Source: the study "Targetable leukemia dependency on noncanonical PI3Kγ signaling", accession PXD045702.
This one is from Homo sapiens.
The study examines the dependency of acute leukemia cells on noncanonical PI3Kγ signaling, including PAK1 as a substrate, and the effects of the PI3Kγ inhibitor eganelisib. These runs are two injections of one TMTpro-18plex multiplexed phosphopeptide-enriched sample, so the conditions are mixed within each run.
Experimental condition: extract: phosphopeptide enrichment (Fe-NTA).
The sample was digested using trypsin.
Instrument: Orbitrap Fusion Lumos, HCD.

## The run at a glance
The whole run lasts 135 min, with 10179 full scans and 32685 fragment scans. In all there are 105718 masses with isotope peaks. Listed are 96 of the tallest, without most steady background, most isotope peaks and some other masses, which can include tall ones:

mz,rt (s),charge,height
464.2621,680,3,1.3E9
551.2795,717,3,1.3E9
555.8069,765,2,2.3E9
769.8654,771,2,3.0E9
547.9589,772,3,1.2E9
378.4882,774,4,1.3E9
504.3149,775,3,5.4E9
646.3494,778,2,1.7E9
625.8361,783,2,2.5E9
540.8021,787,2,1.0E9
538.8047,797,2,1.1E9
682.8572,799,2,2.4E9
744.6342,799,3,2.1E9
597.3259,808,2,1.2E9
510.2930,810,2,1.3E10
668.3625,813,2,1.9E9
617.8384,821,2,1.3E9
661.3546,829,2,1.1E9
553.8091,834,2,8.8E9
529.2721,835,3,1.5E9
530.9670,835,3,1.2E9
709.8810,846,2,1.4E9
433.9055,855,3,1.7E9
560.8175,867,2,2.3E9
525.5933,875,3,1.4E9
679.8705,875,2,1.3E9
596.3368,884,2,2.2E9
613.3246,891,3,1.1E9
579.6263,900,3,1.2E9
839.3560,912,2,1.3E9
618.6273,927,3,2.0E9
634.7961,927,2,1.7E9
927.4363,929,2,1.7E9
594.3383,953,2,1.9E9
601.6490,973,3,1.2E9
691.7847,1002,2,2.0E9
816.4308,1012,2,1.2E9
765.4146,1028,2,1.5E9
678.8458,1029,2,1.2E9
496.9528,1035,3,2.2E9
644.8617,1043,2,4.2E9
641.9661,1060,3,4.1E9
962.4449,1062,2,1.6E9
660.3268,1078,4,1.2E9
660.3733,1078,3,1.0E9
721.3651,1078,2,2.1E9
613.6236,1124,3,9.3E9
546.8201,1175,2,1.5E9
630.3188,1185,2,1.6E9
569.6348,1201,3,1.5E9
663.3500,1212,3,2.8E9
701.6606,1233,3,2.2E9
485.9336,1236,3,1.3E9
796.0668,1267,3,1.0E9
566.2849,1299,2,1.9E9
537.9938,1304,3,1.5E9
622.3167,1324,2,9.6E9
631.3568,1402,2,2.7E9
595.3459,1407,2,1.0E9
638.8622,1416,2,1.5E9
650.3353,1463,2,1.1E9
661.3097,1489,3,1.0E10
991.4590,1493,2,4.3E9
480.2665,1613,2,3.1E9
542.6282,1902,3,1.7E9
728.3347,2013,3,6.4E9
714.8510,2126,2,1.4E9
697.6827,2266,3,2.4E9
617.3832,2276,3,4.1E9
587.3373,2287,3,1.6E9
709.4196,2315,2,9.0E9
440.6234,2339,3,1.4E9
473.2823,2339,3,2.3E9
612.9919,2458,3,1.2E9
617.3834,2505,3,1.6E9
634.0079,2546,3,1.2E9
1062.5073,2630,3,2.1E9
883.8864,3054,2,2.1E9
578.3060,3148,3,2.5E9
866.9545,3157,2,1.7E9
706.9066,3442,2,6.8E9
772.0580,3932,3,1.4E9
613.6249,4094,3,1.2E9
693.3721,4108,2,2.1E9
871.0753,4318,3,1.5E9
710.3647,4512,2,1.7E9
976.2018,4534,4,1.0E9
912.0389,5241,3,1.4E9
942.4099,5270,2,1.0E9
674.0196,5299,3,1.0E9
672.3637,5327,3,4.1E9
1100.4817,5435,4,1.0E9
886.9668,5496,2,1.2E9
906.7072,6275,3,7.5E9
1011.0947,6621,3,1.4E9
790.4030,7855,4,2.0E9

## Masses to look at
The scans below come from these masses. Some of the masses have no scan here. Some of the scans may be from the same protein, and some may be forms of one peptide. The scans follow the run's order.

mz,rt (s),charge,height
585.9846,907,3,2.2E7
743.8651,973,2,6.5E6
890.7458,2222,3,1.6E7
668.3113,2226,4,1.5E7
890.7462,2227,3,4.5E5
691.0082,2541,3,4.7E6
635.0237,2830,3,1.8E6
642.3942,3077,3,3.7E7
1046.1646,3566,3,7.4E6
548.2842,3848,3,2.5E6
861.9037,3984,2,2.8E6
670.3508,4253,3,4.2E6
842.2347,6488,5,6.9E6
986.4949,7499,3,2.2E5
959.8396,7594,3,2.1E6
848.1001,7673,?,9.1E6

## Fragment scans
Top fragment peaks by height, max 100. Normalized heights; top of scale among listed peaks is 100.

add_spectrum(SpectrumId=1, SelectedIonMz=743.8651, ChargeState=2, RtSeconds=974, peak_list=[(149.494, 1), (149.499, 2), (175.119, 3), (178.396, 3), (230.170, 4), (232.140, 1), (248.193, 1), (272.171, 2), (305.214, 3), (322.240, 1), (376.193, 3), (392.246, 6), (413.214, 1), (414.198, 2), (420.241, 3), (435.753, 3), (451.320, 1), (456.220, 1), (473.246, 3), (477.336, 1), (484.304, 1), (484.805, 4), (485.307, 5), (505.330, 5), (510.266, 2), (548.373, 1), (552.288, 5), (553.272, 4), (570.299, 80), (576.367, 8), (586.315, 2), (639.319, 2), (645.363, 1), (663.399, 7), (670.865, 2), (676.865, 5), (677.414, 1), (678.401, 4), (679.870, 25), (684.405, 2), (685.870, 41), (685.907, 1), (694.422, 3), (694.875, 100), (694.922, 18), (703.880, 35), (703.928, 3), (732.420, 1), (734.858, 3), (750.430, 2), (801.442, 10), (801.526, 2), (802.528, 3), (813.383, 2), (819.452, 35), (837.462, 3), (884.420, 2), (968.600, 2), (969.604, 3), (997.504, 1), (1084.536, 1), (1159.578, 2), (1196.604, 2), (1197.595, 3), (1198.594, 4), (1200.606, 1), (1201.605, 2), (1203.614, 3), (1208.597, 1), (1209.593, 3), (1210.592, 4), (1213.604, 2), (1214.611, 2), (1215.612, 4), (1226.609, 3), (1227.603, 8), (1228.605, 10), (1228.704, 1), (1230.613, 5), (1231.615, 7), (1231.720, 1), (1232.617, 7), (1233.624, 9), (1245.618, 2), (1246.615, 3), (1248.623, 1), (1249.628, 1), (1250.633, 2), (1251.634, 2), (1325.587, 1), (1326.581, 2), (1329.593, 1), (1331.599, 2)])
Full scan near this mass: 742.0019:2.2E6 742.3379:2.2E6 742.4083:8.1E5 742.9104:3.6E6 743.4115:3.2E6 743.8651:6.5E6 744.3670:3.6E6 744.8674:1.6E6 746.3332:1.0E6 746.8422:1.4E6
Marked peaks: 175.119 is y1 +R; 232.140 is y2 +G; 376.193 is y4 +GS; 473.246 is y5 +P; 570.299 is y6 +P; 392.246 is b1 +[TMTpro]-S; 505.330 is b2 +L; 576.367 is b3 +A; 663.399 is b4 +S; 750.430 is b5 +S; 456.220 is y5-NH3; 552.288 is y6-H2O; 553.272 is y6-NH3; 639.319 is y7-H3PO4; 813.383 is y9-H3PO4; 884.420 is y10-H3PO4; 997.504 is y11-H3PO4; 732.420 is b5-H2O; 819.452 is b6-H3PO4; 477.336 is a2; 548.373 is a3; 694.875 is parent-H3PO4^2; 734.858 is parent-H2O^2; 305.214 is intact tag
Interpretation: [TMTpro]-SLASSS[Phospho]PPGSGR
Estimated probability: 98%
Protein: Liprin-alpha-1 (PPFIA1, Q13136)

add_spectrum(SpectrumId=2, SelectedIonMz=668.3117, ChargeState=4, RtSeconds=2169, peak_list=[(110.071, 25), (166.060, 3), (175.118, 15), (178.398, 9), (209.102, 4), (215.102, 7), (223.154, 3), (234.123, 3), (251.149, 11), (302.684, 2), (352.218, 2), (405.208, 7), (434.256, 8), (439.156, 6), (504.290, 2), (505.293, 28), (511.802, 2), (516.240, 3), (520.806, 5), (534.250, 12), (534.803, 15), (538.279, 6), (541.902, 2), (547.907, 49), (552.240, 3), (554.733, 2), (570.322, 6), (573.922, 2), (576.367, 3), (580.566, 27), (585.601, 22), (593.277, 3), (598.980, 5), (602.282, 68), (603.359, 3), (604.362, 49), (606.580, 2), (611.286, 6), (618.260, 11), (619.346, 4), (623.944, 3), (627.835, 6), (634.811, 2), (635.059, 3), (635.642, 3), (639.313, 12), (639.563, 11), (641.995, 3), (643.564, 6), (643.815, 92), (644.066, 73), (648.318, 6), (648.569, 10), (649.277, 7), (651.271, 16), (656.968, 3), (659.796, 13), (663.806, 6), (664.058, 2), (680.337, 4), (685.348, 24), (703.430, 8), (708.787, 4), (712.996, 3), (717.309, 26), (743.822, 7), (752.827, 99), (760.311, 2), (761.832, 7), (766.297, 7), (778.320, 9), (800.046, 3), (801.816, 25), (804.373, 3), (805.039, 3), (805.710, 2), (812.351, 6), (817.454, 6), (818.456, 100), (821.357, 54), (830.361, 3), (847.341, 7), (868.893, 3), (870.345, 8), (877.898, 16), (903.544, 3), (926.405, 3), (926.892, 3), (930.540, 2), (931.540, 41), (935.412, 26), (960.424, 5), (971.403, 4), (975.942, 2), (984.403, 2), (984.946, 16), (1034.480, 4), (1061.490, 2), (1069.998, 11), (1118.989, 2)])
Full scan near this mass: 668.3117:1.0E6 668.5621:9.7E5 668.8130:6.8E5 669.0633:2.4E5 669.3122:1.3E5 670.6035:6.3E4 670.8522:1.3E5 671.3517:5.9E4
Marked peaks: 175.118 is y1 +R; 405.208 is y3 +TE; 534.250 is y4 +E; 649.277 is y5 +D; 778.320 is y6 +E; 651.271 is y10^2; 708.787 is y11^2 +D; 766.297 is y12^2 +D; 801.816 is y13^2 +A; 870.345 is y14^2 +H; 580.566 is y14^3; 926.892 is y15^2 +L; 618.260 is y15^3; 984.403 is y16^2 +D; 1118.989 is y19^2 +AVV; 434.256 is b1 +[TMTpro]-E; 505.293 is b2 +A; 604.362 is b3 +V; 703.430 is b4 +V; 818.456 is b5 +D; 931.540 is b6 +L; 534.803 is b7^2 +H; 570.322 is b8^2 +A; 627.835 is b9^2 +D; 685.348 is b10^2 +D; 538.279 is b12^3 +SR; 712.996 is b16^3; 516.240 is y4-H2O; 760.311 is y6-H2O; 847.341 is y7-H3PO4; 960.424 is y8-H3PO4; 602.282 is y10-H3PO4^2; 659.796 is y11-H3PO4^2; 717.309 is y12-H3PO4^2; 752.827 is y13-H3PO4^2; 821.357 is y14-H3PO4^2; 877.898 is y15-H3PO4^2; 935.412 is y16-H3PO4^2; 984.946 is y17-H3PO4^2; 1034.480 is y18-H3PO4^2; 1069.998 is y19-H3PO4^2; 576.367 is a3; 903.544 is a6; 643.815 is parent-H3PO4^4; 663.806 is parent-H2O^4; 664.058 is parent-NH3^4; 209.102 is int(HA); 215.102 is int(VD); 223.154 is int(LH-CO); 251.149 is int(LH); 439.156 is int(HADD); 110.071 is immonium H; 644.066 is parent-H3PO4^4+i
Interpretation: [TMTpro]-EAVVDLHADDSRIS[Phospho]EDETER
Estimated probability: 95%
Protein: Apoptotic chromatin condensation inducer in the nucleus (ACIN1, Q9UKV3)

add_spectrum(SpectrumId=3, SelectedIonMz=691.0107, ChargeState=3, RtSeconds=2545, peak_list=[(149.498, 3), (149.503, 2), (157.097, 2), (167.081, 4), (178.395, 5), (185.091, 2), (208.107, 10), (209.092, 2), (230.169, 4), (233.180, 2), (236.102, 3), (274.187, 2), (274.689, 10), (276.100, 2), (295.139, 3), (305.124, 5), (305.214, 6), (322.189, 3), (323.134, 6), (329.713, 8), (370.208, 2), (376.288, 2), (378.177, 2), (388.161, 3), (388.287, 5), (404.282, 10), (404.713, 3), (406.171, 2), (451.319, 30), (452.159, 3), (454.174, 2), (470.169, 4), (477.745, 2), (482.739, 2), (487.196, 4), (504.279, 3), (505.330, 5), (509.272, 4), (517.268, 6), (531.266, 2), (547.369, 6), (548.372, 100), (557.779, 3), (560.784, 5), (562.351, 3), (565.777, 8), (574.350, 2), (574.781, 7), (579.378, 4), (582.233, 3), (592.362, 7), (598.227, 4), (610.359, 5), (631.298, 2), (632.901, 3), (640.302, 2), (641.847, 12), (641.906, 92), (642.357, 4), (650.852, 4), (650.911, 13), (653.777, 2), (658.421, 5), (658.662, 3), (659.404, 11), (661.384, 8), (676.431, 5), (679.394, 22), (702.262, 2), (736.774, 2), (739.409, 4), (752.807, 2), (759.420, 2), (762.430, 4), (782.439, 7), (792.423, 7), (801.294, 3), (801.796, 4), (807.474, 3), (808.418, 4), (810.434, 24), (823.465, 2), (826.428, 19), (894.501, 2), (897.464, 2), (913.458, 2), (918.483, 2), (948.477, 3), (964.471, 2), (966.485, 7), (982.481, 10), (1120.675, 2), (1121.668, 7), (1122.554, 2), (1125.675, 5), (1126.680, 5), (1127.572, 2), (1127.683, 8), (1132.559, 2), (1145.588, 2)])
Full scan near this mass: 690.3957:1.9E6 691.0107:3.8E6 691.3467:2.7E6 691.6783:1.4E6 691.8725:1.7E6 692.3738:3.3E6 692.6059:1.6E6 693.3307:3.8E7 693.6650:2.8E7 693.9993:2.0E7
Marked peaks: 451.319 is y1 +K[TMTpro]; 548.372 is y2 +P; 274.689 is y2^2; 676.431 is y3 +Q; 823.465 is y4 +M[Oxidation]; 504.279 is y6^2 +PS; 631.298 is y8^2 +SS[Phospho]; 404.282 is b1 +[TMTpro]-V; 505.330 is b2 +T; 592.362 is b3 +S; 679.394 is b4 +S; 810.434 is b5 +M; 897.464 is b6 +S; 658.421 is y3-H2O; 659.404 is y3-NH3; 574.350 is b3-H2O; 661.384 is b4-H2O; 792.423 is b5-H2O; 966.485 is b7-H3PO4; 376.288 is a1; 782.439 is a5; 305.214 is intact tag
Interpretation: [TMTpro]-VTSSMSS[Phospho]PSM[Oxidation]QPK[TMTpro]
Estimated probability: 80%
Lower-ranked matches: [TMTpro]-VTSSM[Oxidation]SS[Phospho]PSMQPK[TMTpro] - 15%
Too few site-determining ions to place the modification firmly.
Protein: Liprin-alpha-1 (PPFIA1, Q13136)

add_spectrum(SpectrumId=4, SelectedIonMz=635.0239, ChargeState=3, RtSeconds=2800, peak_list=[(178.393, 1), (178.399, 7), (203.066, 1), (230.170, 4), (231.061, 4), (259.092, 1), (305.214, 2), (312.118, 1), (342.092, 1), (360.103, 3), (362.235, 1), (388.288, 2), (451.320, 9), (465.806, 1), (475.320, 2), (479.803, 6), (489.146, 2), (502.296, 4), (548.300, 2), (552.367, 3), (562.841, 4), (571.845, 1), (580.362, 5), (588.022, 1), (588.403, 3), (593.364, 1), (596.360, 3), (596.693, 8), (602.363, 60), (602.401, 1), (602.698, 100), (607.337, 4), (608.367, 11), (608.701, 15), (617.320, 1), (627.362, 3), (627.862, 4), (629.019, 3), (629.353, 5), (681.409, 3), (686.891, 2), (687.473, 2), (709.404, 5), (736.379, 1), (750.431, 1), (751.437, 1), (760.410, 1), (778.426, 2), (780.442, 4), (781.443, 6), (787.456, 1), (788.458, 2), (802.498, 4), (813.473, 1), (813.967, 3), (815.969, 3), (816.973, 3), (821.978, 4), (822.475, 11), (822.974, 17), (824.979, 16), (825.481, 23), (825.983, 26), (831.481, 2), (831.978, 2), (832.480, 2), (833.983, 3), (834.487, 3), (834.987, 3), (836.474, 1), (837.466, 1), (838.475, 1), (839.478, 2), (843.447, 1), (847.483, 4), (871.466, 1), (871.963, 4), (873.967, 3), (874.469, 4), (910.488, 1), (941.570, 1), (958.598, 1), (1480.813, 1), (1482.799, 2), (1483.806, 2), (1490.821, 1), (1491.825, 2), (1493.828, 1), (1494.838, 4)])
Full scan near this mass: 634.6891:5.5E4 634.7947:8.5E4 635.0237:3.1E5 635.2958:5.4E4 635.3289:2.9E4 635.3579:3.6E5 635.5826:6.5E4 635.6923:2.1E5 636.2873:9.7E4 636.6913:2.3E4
Marked peaks: 451.320 is y1 +K[TMTpro]; 552.367 is y2 +T; 681.409 is y3 +E; 362.235 is b1 +[TMTpro]-G; 475.320 is b2 +L; 588.403 is b3 +L; 687.473 is b4 +V; 802.498 is b5 +D; 958.598 is b6 +R; 479.803 is b6^2; 750.431 is y4-H3PO4; 847.483 is y5-H3PO4; 502.296 is y6-H3PO4^2; 941.570 is b6-NH3; 562.841 is b8-H3PO4^2; 627.362 is b9-H3PO4^2; 602.363 is parent-H3PO4^3; 629.019 is parent-H2O^3; 629.353 is parent-NH3^3; 305.214 is intact tag; 602.698 is parent-H3PO4^3+i; 627.862 is b9-H3PO4^2+i
Interpretation: [TMTpro]-GLLVDRPS[Phospho]ETK[TMTpro]
Estimated probability: 99%
Protein: Apoptotic chromatin condensation inducer in the nucleus (ACIN1, Q9UKV3)

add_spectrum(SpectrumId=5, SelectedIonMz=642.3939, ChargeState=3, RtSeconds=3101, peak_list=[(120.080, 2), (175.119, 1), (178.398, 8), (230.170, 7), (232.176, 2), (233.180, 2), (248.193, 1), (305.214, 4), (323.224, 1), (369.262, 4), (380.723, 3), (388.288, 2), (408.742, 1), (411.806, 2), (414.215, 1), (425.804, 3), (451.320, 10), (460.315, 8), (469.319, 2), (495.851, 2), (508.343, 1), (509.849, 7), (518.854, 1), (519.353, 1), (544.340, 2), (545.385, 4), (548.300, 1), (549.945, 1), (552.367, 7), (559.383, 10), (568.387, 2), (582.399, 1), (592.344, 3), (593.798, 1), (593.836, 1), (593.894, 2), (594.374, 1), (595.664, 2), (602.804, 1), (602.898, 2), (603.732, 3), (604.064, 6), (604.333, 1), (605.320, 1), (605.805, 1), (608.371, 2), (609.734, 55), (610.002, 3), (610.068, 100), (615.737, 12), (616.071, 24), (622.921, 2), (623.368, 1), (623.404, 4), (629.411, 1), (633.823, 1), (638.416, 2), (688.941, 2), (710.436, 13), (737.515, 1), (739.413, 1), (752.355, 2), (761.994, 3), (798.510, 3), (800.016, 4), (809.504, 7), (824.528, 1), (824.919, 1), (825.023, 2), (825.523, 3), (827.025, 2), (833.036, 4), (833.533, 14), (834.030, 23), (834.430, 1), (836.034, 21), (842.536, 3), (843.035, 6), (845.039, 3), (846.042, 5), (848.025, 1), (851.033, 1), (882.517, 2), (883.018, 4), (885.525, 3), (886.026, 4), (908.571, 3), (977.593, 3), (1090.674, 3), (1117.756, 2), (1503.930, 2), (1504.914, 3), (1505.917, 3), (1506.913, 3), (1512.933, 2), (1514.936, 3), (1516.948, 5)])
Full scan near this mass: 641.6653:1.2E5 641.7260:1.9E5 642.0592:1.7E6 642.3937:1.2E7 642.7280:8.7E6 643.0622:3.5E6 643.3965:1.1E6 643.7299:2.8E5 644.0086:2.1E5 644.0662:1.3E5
Marked peaks: 451.320 is y1 +K[TMTpro]; 552.367 is y2 +T; 623.404 is y3 +A; 710.436 is y4 +S; 809.504 is y5 +V; 908.571 is y6 +V; 737.515 is b1 +[TMTpro]-K[TMTpro]; 369.262 is b1^2; 425.804 is b2^2 +I; 608.371 is b5^2 +S[Phospho]VV; 977.593 is y7-H3PO4; 1090.674 is y8-H3PO4; 460.315 is b3-H3PO4^2; 509.849 is b4-H3PO4^2; 1117.756 is b5-H3PO4; 559.383 is b5-H3PO4^2; 602.898 is b6-H3PO4^2; 638.416 is b7-H3PO4^2; 688.941 is b8-H3PO4^2; 609.734 is parent-H3PO4^3; 305.214 is intact tag; 610.068 is parent-H3PO4^3+i
Interpretation: [TMTpro]-K[TMTpro]IS[Phospho]VVSATK[TMTpro]
Estimated probability: 99%
Protein: Apoptotic chromatin condensation inducer in the nucleus (ACIN1, Q9UKV3)

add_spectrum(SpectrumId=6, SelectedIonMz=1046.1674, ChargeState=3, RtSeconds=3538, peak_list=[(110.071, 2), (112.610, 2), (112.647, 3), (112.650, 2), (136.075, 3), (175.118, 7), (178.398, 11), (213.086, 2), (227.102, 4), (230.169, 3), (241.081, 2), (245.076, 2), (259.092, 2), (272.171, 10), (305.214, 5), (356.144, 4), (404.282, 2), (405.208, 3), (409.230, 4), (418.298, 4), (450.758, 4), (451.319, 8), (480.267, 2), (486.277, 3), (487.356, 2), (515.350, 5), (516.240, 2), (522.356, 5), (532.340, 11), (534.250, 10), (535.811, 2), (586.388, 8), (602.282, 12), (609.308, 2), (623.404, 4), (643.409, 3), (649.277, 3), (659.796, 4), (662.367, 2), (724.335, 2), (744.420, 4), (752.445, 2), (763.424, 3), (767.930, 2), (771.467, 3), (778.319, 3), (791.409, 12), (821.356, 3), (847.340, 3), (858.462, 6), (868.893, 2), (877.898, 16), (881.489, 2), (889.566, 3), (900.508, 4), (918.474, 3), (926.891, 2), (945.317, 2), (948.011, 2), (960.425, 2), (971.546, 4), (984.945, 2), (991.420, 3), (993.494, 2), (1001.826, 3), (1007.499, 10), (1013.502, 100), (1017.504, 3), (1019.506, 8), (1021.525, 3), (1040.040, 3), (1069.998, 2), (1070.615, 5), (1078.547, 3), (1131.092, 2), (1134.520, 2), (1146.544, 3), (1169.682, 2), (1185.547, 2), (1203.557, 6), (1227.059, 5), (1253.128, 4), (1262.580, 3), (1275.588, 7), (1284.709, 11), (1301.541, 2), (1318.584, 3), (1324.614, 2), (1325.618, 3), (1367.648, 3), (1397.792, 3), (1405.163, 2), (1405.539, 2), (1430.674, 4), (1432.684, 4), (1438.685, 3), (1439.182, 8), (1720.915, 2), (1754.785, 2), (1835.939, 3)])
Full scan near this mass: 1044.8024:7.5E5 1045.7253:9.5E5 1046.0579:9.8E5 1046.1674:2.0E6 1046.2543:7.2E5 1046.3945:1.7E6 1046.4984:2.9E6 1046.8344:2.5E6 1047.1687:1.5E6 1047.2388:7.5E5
Relative to scan 2, this peptide measures about 466.26 Da heavier. Recurring here: scan 2's y1, y3, y4, y5, y6 and y15^2. Moved by the same mass: scan 2's b1 to 900.508 (b6 here), b2 to 971.546 (b7 here), b3 to 1070.615 (b8 here), b4 to 1169.682 (b9 here), b5 to 1284.709 (b10 here).
Marked peaks: 175.118 is y1 +R; 405.208 is y3 +TE; 534.250 is y4 +E; 649.277 is y5 +D; 778.319 is y6 +E; 945.317 is y7 +S[Phospho]; 1301.541 is y10 +SRI; 926.891 is y15^2; 515.350 is b2 +[TMTpro]-PL; 586.388 is b3 +A; 643.409 is b4 +G; 771.467 is b5 +Q; 900.508 is b6 +E; 971.546 is b7 +A; 1070.615 is b8 +V; 1169.682 is b9 +V; 1284.709 is b10 +D; 1397.792 is b11 +L; 767.930 is b12^2 +H; 1720.915 is b14 +AD; 1835.939 is b15 +D; 918.474 is b15^2; 1040.040 is b17^2 +SR; 516.240 is y4-H2O; 847.340 is y7-H3PO4; 960.425 is y8-H3PO4; 1203.557 is y10-H3PO4; 602.282 is y10-H3PO4^2; 1318.584 is y11-H3PO4; 659.796 is y11-H3PO4^2; 821.356 is y14-H3PO4^2; 1754.785 is y15-H3PO4; 877.898 is y15-H3PO4^2; 984.945 is y17-H3PO4^2; 1069.998 is y19-H3PO4^2; 1134.520 is y20-H3PO4^2; 1227.059 is y22-H3PO4^2; 1262.580 is y23-H3PO4^2; 1131.092 is b19-H3PO4^2; 1253.128 is b21-H3PO4^2; 1432.684 is b24-H3PO4^2; 487.356 is a2; 1013.502 is parent-H3PO4^3; 245.076 is int(ED); 110.071 is immonium H; 305.214 is intact tag
Interpretation: [TMTpro]-PLAGQEAVVDLHADDSRIS[Phospho]EDETER
Estimated probability: 99%
Protein: Apoptotic chromatin condensation inducer in the nucleus (ACIN1, Q9UKV3)

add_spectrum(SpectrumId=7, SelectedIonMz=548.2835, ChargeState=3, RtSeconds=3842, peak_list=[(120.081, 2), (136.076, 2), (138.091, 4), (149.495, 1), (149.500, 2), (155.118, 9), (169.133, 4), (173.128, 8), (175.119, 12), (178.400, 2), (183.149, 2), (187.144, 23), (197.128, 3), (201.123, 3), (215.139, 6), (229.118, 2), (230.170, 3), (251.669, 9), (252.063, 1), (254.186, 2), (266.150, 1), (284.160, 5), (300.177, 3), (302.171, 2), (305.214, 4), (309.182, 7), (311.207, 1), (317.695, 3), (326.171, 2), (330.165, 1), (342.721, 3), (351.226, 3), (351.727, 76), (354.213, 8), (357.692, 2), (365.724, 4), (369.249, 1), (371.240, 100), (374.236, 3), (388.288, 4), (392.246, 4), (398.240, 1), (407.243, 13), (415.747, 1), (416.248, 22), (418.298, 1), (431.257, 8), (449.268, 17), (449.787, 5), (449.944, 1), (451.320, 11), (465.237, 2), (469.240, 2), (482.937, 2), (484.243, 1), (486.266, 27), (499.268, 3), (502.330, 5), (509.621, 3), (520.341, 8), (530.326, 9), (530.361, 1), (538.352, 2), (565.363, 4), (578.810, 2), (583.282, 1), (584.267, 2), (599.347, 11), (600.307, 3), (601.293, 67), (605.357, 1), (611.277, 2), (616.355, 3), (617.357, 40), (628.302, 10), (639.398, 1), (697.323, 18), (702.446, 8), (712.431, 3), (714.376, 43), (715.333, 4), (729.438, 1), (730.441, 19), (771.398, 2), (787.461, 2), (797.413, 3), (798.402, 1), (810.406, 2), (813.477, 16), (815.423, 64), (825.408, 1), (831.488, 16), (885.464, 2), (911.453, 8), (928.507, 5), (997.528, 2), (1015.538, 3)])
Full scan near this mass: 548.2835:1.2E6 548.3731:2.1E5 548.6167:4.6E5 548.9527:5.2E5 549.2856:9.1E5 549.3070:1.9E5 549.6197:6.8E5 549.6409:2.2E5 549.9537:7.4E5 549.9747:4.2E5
Marked peaks: 175.119 is y1 +R; 371.240 is y3 +PV; 486.266 is y4 +D; 601.293 is y5 +D; 714.376 is y6 +I; 357.692 is y6^2; 815.423 is y7 +T; 928.507 is y8 +I; 1015.538 is y9 +S; 628.302 is b3 +[TMTpro]-S[Phospho]GV; 715.333 is b4 +S; 354.213 is y3-NH3; 469.240 is y4-NH3; 583.282 is y5-H2O; 584.267 is y5-NH3; 797.413 is y7-H2O; 798.402 is y7-NH3; 997.528 is y9-H2O; 499.268 is y9-H2O^2; 431.257 is b2-H3PO4; 530.326 is b3-H3PO4; 617.357 is b4-H3PO4; 697.323 is b4-H2O; 730.441 is b5-H3PO4; 810.406 is b5-H2O; 831.488 is b6-H3PO4; 911.453 is b6-H2O; 600.307 is a3; 169.133 is int(PV-CO); 173.128 is int(SI-CO); 187.144 is int(IT-CO); 197.128 is int(PV); 201.123 is int(SI); 215.139 is int(IT); 229.118 is int(ID); 284.160 is int(SIT-H2O); 302.171 is int(SIT); 330.165 is int(TID); 305.214 is intact tag
Interpretation: [TMTpro]-S[Phospho]GVSITIDDPVR
Estimated probability: 95%
Protein: Apoptotic chromatin condensation inducer in the nucleus (ACIN1, Q9UKV3)

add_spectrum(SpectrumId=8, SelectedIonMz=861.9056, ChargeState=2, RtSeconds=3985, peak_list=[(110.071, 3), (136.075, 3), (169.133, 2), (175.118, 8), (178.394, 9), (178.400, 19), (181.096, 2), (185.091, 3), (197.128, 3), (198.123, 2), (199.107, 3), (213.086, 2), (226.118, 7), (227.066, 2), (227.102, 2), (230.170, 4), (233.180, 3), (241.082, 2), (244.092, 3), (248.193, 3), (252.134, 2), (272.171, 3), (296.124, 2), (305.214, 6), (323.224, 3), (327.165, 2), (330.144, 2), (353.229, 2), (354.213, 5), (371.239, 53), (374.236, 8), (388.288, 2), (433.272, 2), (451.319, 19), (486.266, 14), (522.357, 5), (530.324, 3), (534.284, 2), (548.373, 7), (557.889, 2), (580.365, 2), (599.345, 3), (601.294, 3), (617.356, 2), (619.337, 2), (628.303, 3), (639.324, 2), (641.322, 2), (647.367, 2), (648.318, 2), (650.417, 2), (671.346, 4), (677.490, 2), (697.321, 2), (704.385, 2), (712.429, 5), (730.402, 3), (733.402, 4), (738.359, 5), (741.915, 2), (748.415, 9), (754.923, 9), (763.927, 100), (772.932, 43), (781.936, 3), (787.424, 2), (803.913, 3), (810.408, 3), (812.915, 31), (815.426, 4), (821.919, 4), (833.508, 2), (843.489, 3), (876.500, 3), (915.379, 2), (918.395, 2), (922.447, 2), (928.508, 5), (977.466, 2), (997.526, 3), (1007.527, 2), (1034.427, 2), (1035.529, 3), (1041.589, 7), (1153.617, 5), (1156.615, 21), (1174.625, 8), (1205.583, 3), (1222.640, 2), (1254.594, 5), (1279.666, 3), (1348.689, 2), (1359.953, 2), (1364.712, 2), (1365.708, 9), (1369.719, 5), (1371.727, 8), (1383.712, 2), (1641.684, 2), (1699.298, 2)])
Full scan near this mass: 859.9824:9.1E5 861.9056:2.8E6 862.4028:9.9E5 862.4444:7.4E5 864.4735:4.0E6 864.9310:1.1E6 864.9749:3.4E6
Compared with scan 7, this peptide measures about 79.97 Da heavier. The peaks in common include scan 7's b3, y1, y3, y4, y5, y7 and y8.
Marked peaks: 175.118 is y1 +R; 371.239 is y3 +PV; 486.266 is y4 +D; 601.294 is y5 +D; 815.426 is y7 +TI; 928.508 is y8 +I; 628.303 is b3 +[TMTpro]-S[Phospho]GV; 353.229 is y3-H2O; 354.213 is y3-NH3; 997.526 is y9-H3PO4; 1153.617 is y11-H3PO4; 530.324 is b3-H3PO4; 697.321 is b4-H3PO4; 810.408 is b5-H3PO4; 1254.594 is b9-H3PO4; 812.915 is parent-H3PO4^2; 305.214 is intact tag
Interpretation: [TMTpro]-S[Phospho]GVS[Phospho]ITIDDPVR
Estimated probability: 99%
Protein: Apoptotic chromatin condensation inducer in the nucleus (ACIN1, Q9UKV3)

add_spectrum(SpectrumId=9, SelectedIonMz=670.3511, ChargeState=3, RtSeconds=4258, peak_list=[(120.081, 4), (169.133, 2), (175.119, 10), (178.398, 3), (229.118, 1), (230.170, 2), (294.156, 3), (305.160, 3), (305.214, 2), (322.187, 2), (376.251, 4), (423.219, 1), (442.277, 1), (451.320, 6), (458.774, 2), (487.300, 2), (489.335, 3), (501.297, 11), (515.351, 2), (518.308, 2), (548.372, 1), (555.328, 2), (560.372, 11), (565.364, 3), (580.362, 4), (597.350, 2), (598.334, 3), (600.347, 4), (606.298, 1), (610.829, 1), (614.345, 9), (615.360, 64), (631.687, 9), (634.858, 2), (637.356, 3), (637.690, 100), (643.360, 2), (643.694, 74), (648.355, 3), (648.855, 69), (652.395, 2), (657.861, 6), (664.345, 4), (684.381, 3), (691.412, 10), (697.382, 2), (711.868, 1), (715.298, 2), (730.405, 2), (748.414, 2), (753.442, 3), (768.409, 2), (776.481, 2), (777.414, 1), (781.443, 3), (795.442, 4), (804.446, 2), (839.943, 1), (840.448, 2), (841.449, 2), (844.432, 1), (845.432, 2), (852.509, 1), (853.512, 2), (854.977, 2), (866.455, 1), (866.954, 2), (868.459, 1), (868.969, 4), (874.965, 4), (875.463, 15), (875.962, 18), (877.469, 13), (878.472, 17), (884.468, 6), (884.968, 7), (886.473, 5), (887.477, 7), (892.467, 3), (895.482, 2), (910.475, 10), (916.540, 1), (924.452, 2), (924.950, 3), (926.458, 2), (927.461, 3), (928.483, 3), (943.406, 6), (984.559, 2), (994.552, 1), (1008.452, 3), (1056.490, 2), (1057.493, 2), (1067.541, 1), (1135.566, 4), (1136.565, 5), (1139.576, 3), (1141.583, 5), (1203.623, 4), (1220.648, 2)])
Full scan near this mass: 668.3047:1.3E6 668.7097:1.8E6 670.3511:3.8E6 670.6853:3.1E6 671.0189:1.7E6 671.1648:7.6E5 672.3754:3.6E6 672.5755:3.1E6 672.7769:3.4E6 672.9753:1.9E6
Marked peaks: 175.119 is y1 +R; 322.187 is y2 +F; 518.308 is y4 +PV; 615.360 is y5 +P; 1008.452 is y8 +PES[Phospho]; 376.251 is b1 +[TMTpro]-A; 489.335 is b2 +L; 560.372 is b3 +A; 691.412 is b4 +M; 501.297 is b7^2 +PGR; 614.345 is b9^2 +PE; 844.432 is b13^2; 305.160 is y2-NH3; 598.334 is y5-NH3; 684.381 is y6-H3PO4; 910.475 is y8-H3PO4; 1220.648 is y11-H3PO4; 610.829 is y11-H3PO4^2; 711.868 is y13-H3PO4^2; 768.409 is y14-H3PO4^2; 984.559 is b7-NH3; 648.855 is b10-H3PO4^2; 697.382 is b11-H3PO4^2; 795.442 is b13-H3PO4^2; 868.969 is b14-H3PO4^2; 637.690 is parent-H3PO4^3; 664.345 is parent-H2O^3; 120.081 is immonium F; 305.214 is intact tag
Interpretation: [TMTpro]-ALAMPGRPES[Phospho]PPVFR
Estimated probability: 99%
Protein: KN motif and ankyrin repeat domain-containing protein 2 (KANK2, Q63ZY3)

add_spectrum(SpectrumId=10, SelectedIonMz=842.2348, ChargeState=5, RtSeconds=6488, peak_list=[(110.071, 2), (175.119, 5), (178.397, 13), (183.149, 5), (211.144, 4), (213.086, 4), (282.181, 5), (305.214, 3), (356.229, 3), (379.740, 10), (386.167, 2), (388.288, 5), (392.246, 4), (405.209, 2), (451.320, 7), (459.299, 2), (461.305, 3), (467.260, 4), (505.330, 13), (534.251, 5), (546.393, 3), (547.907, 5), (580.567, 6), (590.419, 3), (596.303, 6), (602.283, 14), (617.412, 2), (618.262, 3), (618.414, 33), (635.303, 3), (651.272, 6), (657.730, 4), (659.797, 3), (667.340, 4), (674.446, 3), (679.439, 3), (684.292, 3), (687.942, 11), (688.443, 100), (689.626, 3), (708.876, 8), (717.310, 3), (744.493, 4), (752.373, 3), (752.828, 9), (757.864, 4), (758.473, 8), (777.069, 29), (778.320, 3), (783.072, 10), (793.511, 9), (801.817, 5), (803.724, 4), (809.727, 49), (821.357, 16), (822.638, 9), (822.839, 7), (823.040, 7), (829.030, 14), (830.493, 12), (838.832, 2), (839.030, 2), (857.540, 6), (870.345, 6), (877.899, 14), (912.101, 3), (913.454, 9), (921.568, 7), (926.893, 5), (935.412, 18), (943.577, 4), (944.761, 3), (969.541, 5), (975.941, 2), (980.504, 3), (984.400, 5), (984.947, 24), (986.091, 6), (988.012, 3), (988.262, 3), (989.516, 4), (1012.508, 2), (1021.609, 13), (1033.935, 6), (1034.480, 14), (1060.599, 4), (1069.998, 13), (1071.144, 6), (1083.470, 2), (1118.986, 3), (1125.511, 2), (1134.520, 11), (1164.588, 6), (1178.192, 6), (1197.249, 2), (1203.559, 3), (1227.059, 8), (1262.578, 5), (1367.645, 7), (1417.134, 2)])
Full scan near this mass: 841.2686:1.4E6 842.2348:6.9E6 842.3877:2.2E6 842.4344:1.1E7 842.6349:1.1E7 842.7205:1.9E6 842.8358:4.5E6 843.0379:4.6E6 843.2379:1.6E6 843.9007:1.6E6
Compared with scan 6, this peptide measures about 1070.66 Da heavier. The peaks in common include that scan's y1, y3, y4, y6 and y15^2.
Marked peaks: 175.119 is y1 +R; 405.209 is y3 +TE; 534.251 is y4 +E; 778.320 is y6 +ED; 651.272 is y10^2; 801.817 is y13^2 +ADD; 870.345 is y14^2 +H; 580.567 is y14^3; 926.893 is y15^2 +L; 618.262 is y15^3; 984.400 is y16^2 +D; 1033.935 is y17^2 +V; 689.626 is y17^3; 1083.470 is y18^2 +V; 1118.986 is y19^2 +A; 944.761 is y25^3; 1197.249 is y29^3; 392.246 is b1 +[TMTpro]-S; 505.330 is b2 +L; 618.414 is b3 +I; 830.493 is b5 +PD; 943.577 is b6 +I; 688.443 is b7^2 +K[TMTpro]; 793.511 is b9^2 +PL; 829.030 is b10^2 +A; 857.540 is b11^2 +G; 921.568 is b12^2 +Q; 986.091 is b13^2 +E; 1021.609 is b14^2 +A; 1071.144 is b15^2 +V; 1178.192 is b17^2 +VD; 969.541 is b22^3; 1203.559 is y10-H3PO4; 602.283 is y10-H3PO4^2; 659.797 is y11-H3PO4^2; 717.310 is y12-H3PO4^2; 752.828 is y13-H3PO4^2; 821.357 is y14-H3PO4^2; 877.899 is y15-H3PO4^2; 935.412 is y16-H3PO4^2; 984.947 is y17-H3PO4^2; 1034.480 is y18-H3PO4^2; 1069.998 is y19-H3PO4^2; 1134.520 is y20-H3PO4^2; 1227.059 is y22-H3PO4^2; 1262.578 is y23-H3PO4^2; 1367.645 is y25-H3PO4^2; 679.439 is b7-H2O^2; 590.419 is a3; 822.638 is parent-H3PO4^5; 838.832 is parent-NH3^5; 183.149 is int(IP-CO); 211.144 is int(IP); 213.086 is int(PD); 282.181 is int(PLA); 386.167 is int(AGQE); 467.260 is int(PLAGQ); 546.393 is int(IK[TMTpro]); 596.303 is int(PLAGQE); 758.473 is int(PDIK[TMTpro]); 110.071 is immonium H; 305.214 is intact tag; 822.839 is parent-H3PO4^5+i; 823.040 is parent-H3PO4^5+2i; 839.030 is parent-NH3^5+i
Interpretation: [TMTpro]-SLIPDIK[TMTpro]PLAGQEAVVDLHADDSRIS[Phospho]EDETER
Estimated probability: 80%
Lower-ranked matches: [TMTpro]-SLIPDIK[TMTpro]PLAGQEAVVDLHADDS[Phospho]RISEDETER - 20%
Too few site-determining ions to place the modification firmly.
Protein: Apoptotic chromatin condensation inducer in the nucleus (ACIN1, Q9UKV3)

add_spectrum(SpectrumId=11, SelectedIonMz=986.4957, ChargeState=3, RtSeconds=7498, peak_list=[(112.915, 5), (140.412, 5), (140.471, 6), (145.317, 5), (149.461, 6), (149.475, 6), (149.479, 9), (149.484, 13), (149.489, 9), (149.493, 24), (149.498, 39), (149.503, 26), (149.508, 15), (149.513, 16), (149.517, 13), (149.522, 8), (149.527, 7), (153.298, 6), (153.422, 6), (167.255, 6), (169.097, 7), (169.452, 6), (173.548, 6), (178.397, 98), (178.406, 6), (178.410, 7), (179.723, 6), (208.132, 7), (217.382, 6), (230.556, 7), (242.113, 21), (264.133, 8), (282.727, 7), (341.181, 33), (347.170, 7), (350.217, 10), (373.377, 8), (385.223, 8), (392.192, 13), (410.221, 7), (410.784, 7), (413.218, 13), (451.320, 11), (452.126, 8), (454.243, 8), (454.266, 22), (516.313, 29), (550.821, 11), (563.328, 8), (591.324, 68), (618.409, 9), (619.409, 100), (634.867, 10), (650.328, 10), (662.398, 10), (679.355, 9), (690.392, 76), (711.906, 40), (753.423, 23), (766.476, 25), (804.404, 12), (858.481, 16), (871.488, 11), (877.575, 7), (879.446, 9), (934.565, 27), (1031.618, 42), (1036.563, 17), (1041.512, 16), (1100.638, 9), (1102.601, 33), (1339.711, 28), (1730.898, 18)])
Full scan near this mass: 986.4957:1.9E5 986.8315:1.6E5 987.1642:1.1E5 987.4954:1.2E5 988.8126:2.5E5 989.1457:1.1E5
Marked peaks: 451.320 is y1 +K[TMTpro]; 619.409 is y3 +PA; 766.476 is y4 +F; 934.565 is y6 +PA; 1031.618 is y7 +P; 516.313 is y7^2; 242.113 is b2 +[Acetyl]-AQ; 341.181 is b3 +V; 454.266 is b4 +L; 591.324 is b5 +H; 690.392 is b6 +V; 858.481 is b8 +PA; 1102.601 is b10 +PF; 1100.638 is y8-H3PO4; 550.821 is y8-H3PO4^2; 634.867 is y10-H3PO4^2; 711.906 is y12-H3PO4^2; 879.446 is y15-H3PO4^2; 385.223 is b7-H2O^2; 1339.711 is b13-H3PO4; 563.328 is a5; 662.398 is a6; 169.097 is int(PA); 350.217 is int(VLH); 413.218 is int(PAPF)
Interpretation: [Acetyl]-AQVLHVPAPFPGT[Phospho]PGPAS[Phospho]PPAFPAK[TMTpro]
Estimated probability: 99%
Protein: KN motif and ankyrin repeat domain-containing protein 2 (KANK2, Q63ZY3)

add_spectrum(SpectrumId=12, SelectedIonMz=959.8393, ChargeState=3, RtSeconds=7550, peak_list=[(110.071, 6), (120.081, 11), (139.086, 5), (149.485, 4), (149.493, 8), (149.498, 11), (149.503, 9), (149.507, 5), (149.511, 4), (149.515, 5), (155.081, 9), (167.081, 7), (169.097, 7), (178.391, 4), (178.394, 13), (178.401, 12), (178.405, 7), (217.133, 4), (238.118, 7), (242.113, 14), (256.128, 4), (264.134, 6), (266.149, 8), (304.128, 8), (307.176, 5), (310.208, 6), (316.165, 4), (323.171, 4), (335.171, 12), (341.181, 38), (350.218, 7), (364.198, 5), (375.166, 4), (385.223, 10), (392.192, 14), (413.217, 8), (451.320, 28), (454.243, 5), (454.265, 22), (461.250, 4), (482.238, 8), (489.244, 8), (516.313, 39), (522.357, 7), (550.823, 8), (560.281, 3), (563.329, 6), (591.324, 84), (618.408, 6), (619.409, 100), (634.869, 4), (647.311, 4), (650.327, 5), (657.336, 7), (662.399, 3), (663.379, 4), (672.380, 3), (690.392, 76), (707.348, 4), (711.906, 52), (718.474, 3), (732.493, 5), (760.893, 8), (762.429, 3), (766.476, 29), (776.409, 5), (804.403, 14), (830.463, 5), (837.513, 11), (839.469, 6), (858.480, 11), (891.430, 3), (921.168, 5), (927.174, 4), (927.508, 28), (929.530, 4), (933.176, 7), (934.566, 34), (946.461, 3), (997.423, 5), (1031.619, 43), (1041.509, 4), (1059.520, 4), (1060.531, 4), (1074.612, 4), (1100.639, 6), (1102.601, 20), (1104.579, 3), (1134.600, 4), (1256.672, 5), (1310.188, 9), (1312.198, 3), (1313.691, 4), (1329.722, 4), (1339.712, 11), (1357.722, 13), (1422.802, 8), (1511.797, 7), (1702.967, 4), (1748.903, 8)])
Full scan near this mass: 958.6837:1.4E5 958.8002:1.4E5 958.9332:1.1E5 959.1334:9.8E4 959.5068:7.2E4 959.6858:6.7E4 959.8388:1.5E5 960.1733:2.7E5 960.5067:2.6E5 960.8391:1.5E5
Relative to scan 11, this peptide measures about 79.97 Da lighter. Recurring here: scan 11's b8, b10, y1, y3, y4, y6, y7 and y7^2.
Marked peaks: 451.320 is y1 +K[TMTpro]; 522.357 is y2 +A; 619.409 is y3 +P; 310.208 is y3^2; 766.476 is y4 +F; 837.513 is y5 +A; 934.566 is y6 +P; 1031.619 is y7 +P; 516.313 is y7^2; 760.893 is y12^2; 242.113 is b2 +[Acetyl]-AQ; 341.181 is b3 +V; 454.265 is b4 +L; 591.324 is b5 +H; 690.392 is b6 +V; 858.480 is b8 +PA; 1102.601 is b10 +PF; 1256.672 is b12 +PG; 1357.722 is b13 +T; 1511.797 is b15 +PG; 1100.639 is y8-H3PO4; 550.823 is y8-H3PO4^2; 634.869 is y10-H3PO4^2; 663.379 is y11-H3PO4^2; 1422.802 is y12-H3PO4; 711.906 is y12-H3PO4^2; 762.429 is y13-H3PO4^2; 839.469 is y15-H3PO4^2; 1310.188 is y23-NH3^2; 323.171 is b3-H2O; 672.380 is b6-H2O; 385.223 is b7-H2O^2; 1339.712 is b13-H2O; 1748.903 is b18-H3PO4; 563.329 is a5; 662.399 is a6; 1074.612 is a10; 1329.722 is a13; 927.174 is parent-H3PO4^3; 155.081 is int(PG); 169.097 is int(PA); 238.118 is int(PGT-H2O); 256.128 is int(PGT); 266.149 is int(PAP); 316.165 is int(APF); 350.218 is int(VLH); 413.217 is int(PAPF); 110.071 is immonium H; 120.081 is immonium F
Interpretation: [Acetyl]-AQVLHVPAPFPGTPGPAS[Phospho]PPAFPAK[TMTpro]
Estimated probability: 99%
Protein: KN motif and ankyrin repeat domain-containing protein 2 (KANK2, Q63ZY3)

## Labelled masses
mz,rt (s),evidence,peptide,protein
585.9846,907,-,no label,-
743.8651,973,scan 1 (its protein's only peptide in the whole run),[TMTpro]-SLASSS[Phospho]PPGSGR,PPFIA1 (rests on one peptide)
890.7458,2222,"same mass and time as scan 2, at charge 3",[TMTpro]-EAVVDLHADDSRIS[Phospho]EDETER,ACIN1
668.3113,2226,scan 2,[TMTpro]-EAVVDLHADDSRIS[Phospho]EDETER,ACIN1
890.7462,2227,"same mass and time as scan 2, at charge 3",[TMTpro]-EAVVDLHADDSRIS[Phospho]EDETER,ACIN1
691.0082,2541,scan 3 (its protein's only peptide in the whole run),[TMTpro]-VTSSMSS[Phospho]PSM[Oxidation]QPK[TMTpro] (site uncertain),PPFIA1 (rests on one peptide)
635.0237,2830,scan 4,[TMTpro]-GLLVDRPS[Phospho]ETK[TMTpro],ACIN1
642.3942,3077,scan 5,[TMTpro]-K[TMTpro]IS[Phospho]VVSATK[TMTpro],ACIN1
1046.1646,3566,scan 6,[TMTpro]-PLAGQEAVVDLHADDSRIS[Phospho]EDETER,ACIN1
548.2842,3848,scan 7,[TMTpro]-S[Phospho]GVSITIDDPVR,ACIN1
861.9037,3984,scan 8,[TMTpro]-S[Phospho]GVS[Phospho]ITIDDPVR,ACIN1
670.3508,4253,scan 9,[TMTpro]-ALAMPGRPES[Phospho]PPVFR,KANK2
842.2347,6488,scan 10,[TMTpro]-SLIPDIK[TMTpro]PLAGQEAVVDLHADDSRIS[Phospho]EDETER (site uncertain),ACIN1
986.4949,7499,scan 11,[Acetyl]-AQVLHVPAPFPGT[Phospho]PGPAS[Phospho]PPAFPAK[TMTpro],KANK2
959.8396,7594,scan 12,[Acetyl]-AQVLHVPAPFPGTPGPAS[Phospho]PPAFPAK[TMTpro],KANK2
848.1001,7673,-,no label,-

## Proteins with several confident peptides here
- Scans 1 and 3: 2 peptides of Liprin-alpha-1 (PPFIA1, Q13136). These scans cover residues 688-699 and 1166-1178 of its 1202 residues.
- Scans 2, 4, 5, 6, 7, 8 and 10: 6 peptides of Apoptotic chromatin condensation inducer in the nucleus (ACIN1, Q9UKV3). These scans cover residues 823-831, 873-904, 987-998 and 1097-1107 of its 1341 residues.
- Scans 9, 11 and 12: 2 peptides of KN motif and ankyrin repeat domain-containing protein 2 (KANK2, Q63ZY3). These scans cover residues 2-26 and 366-380 of its 851 residues.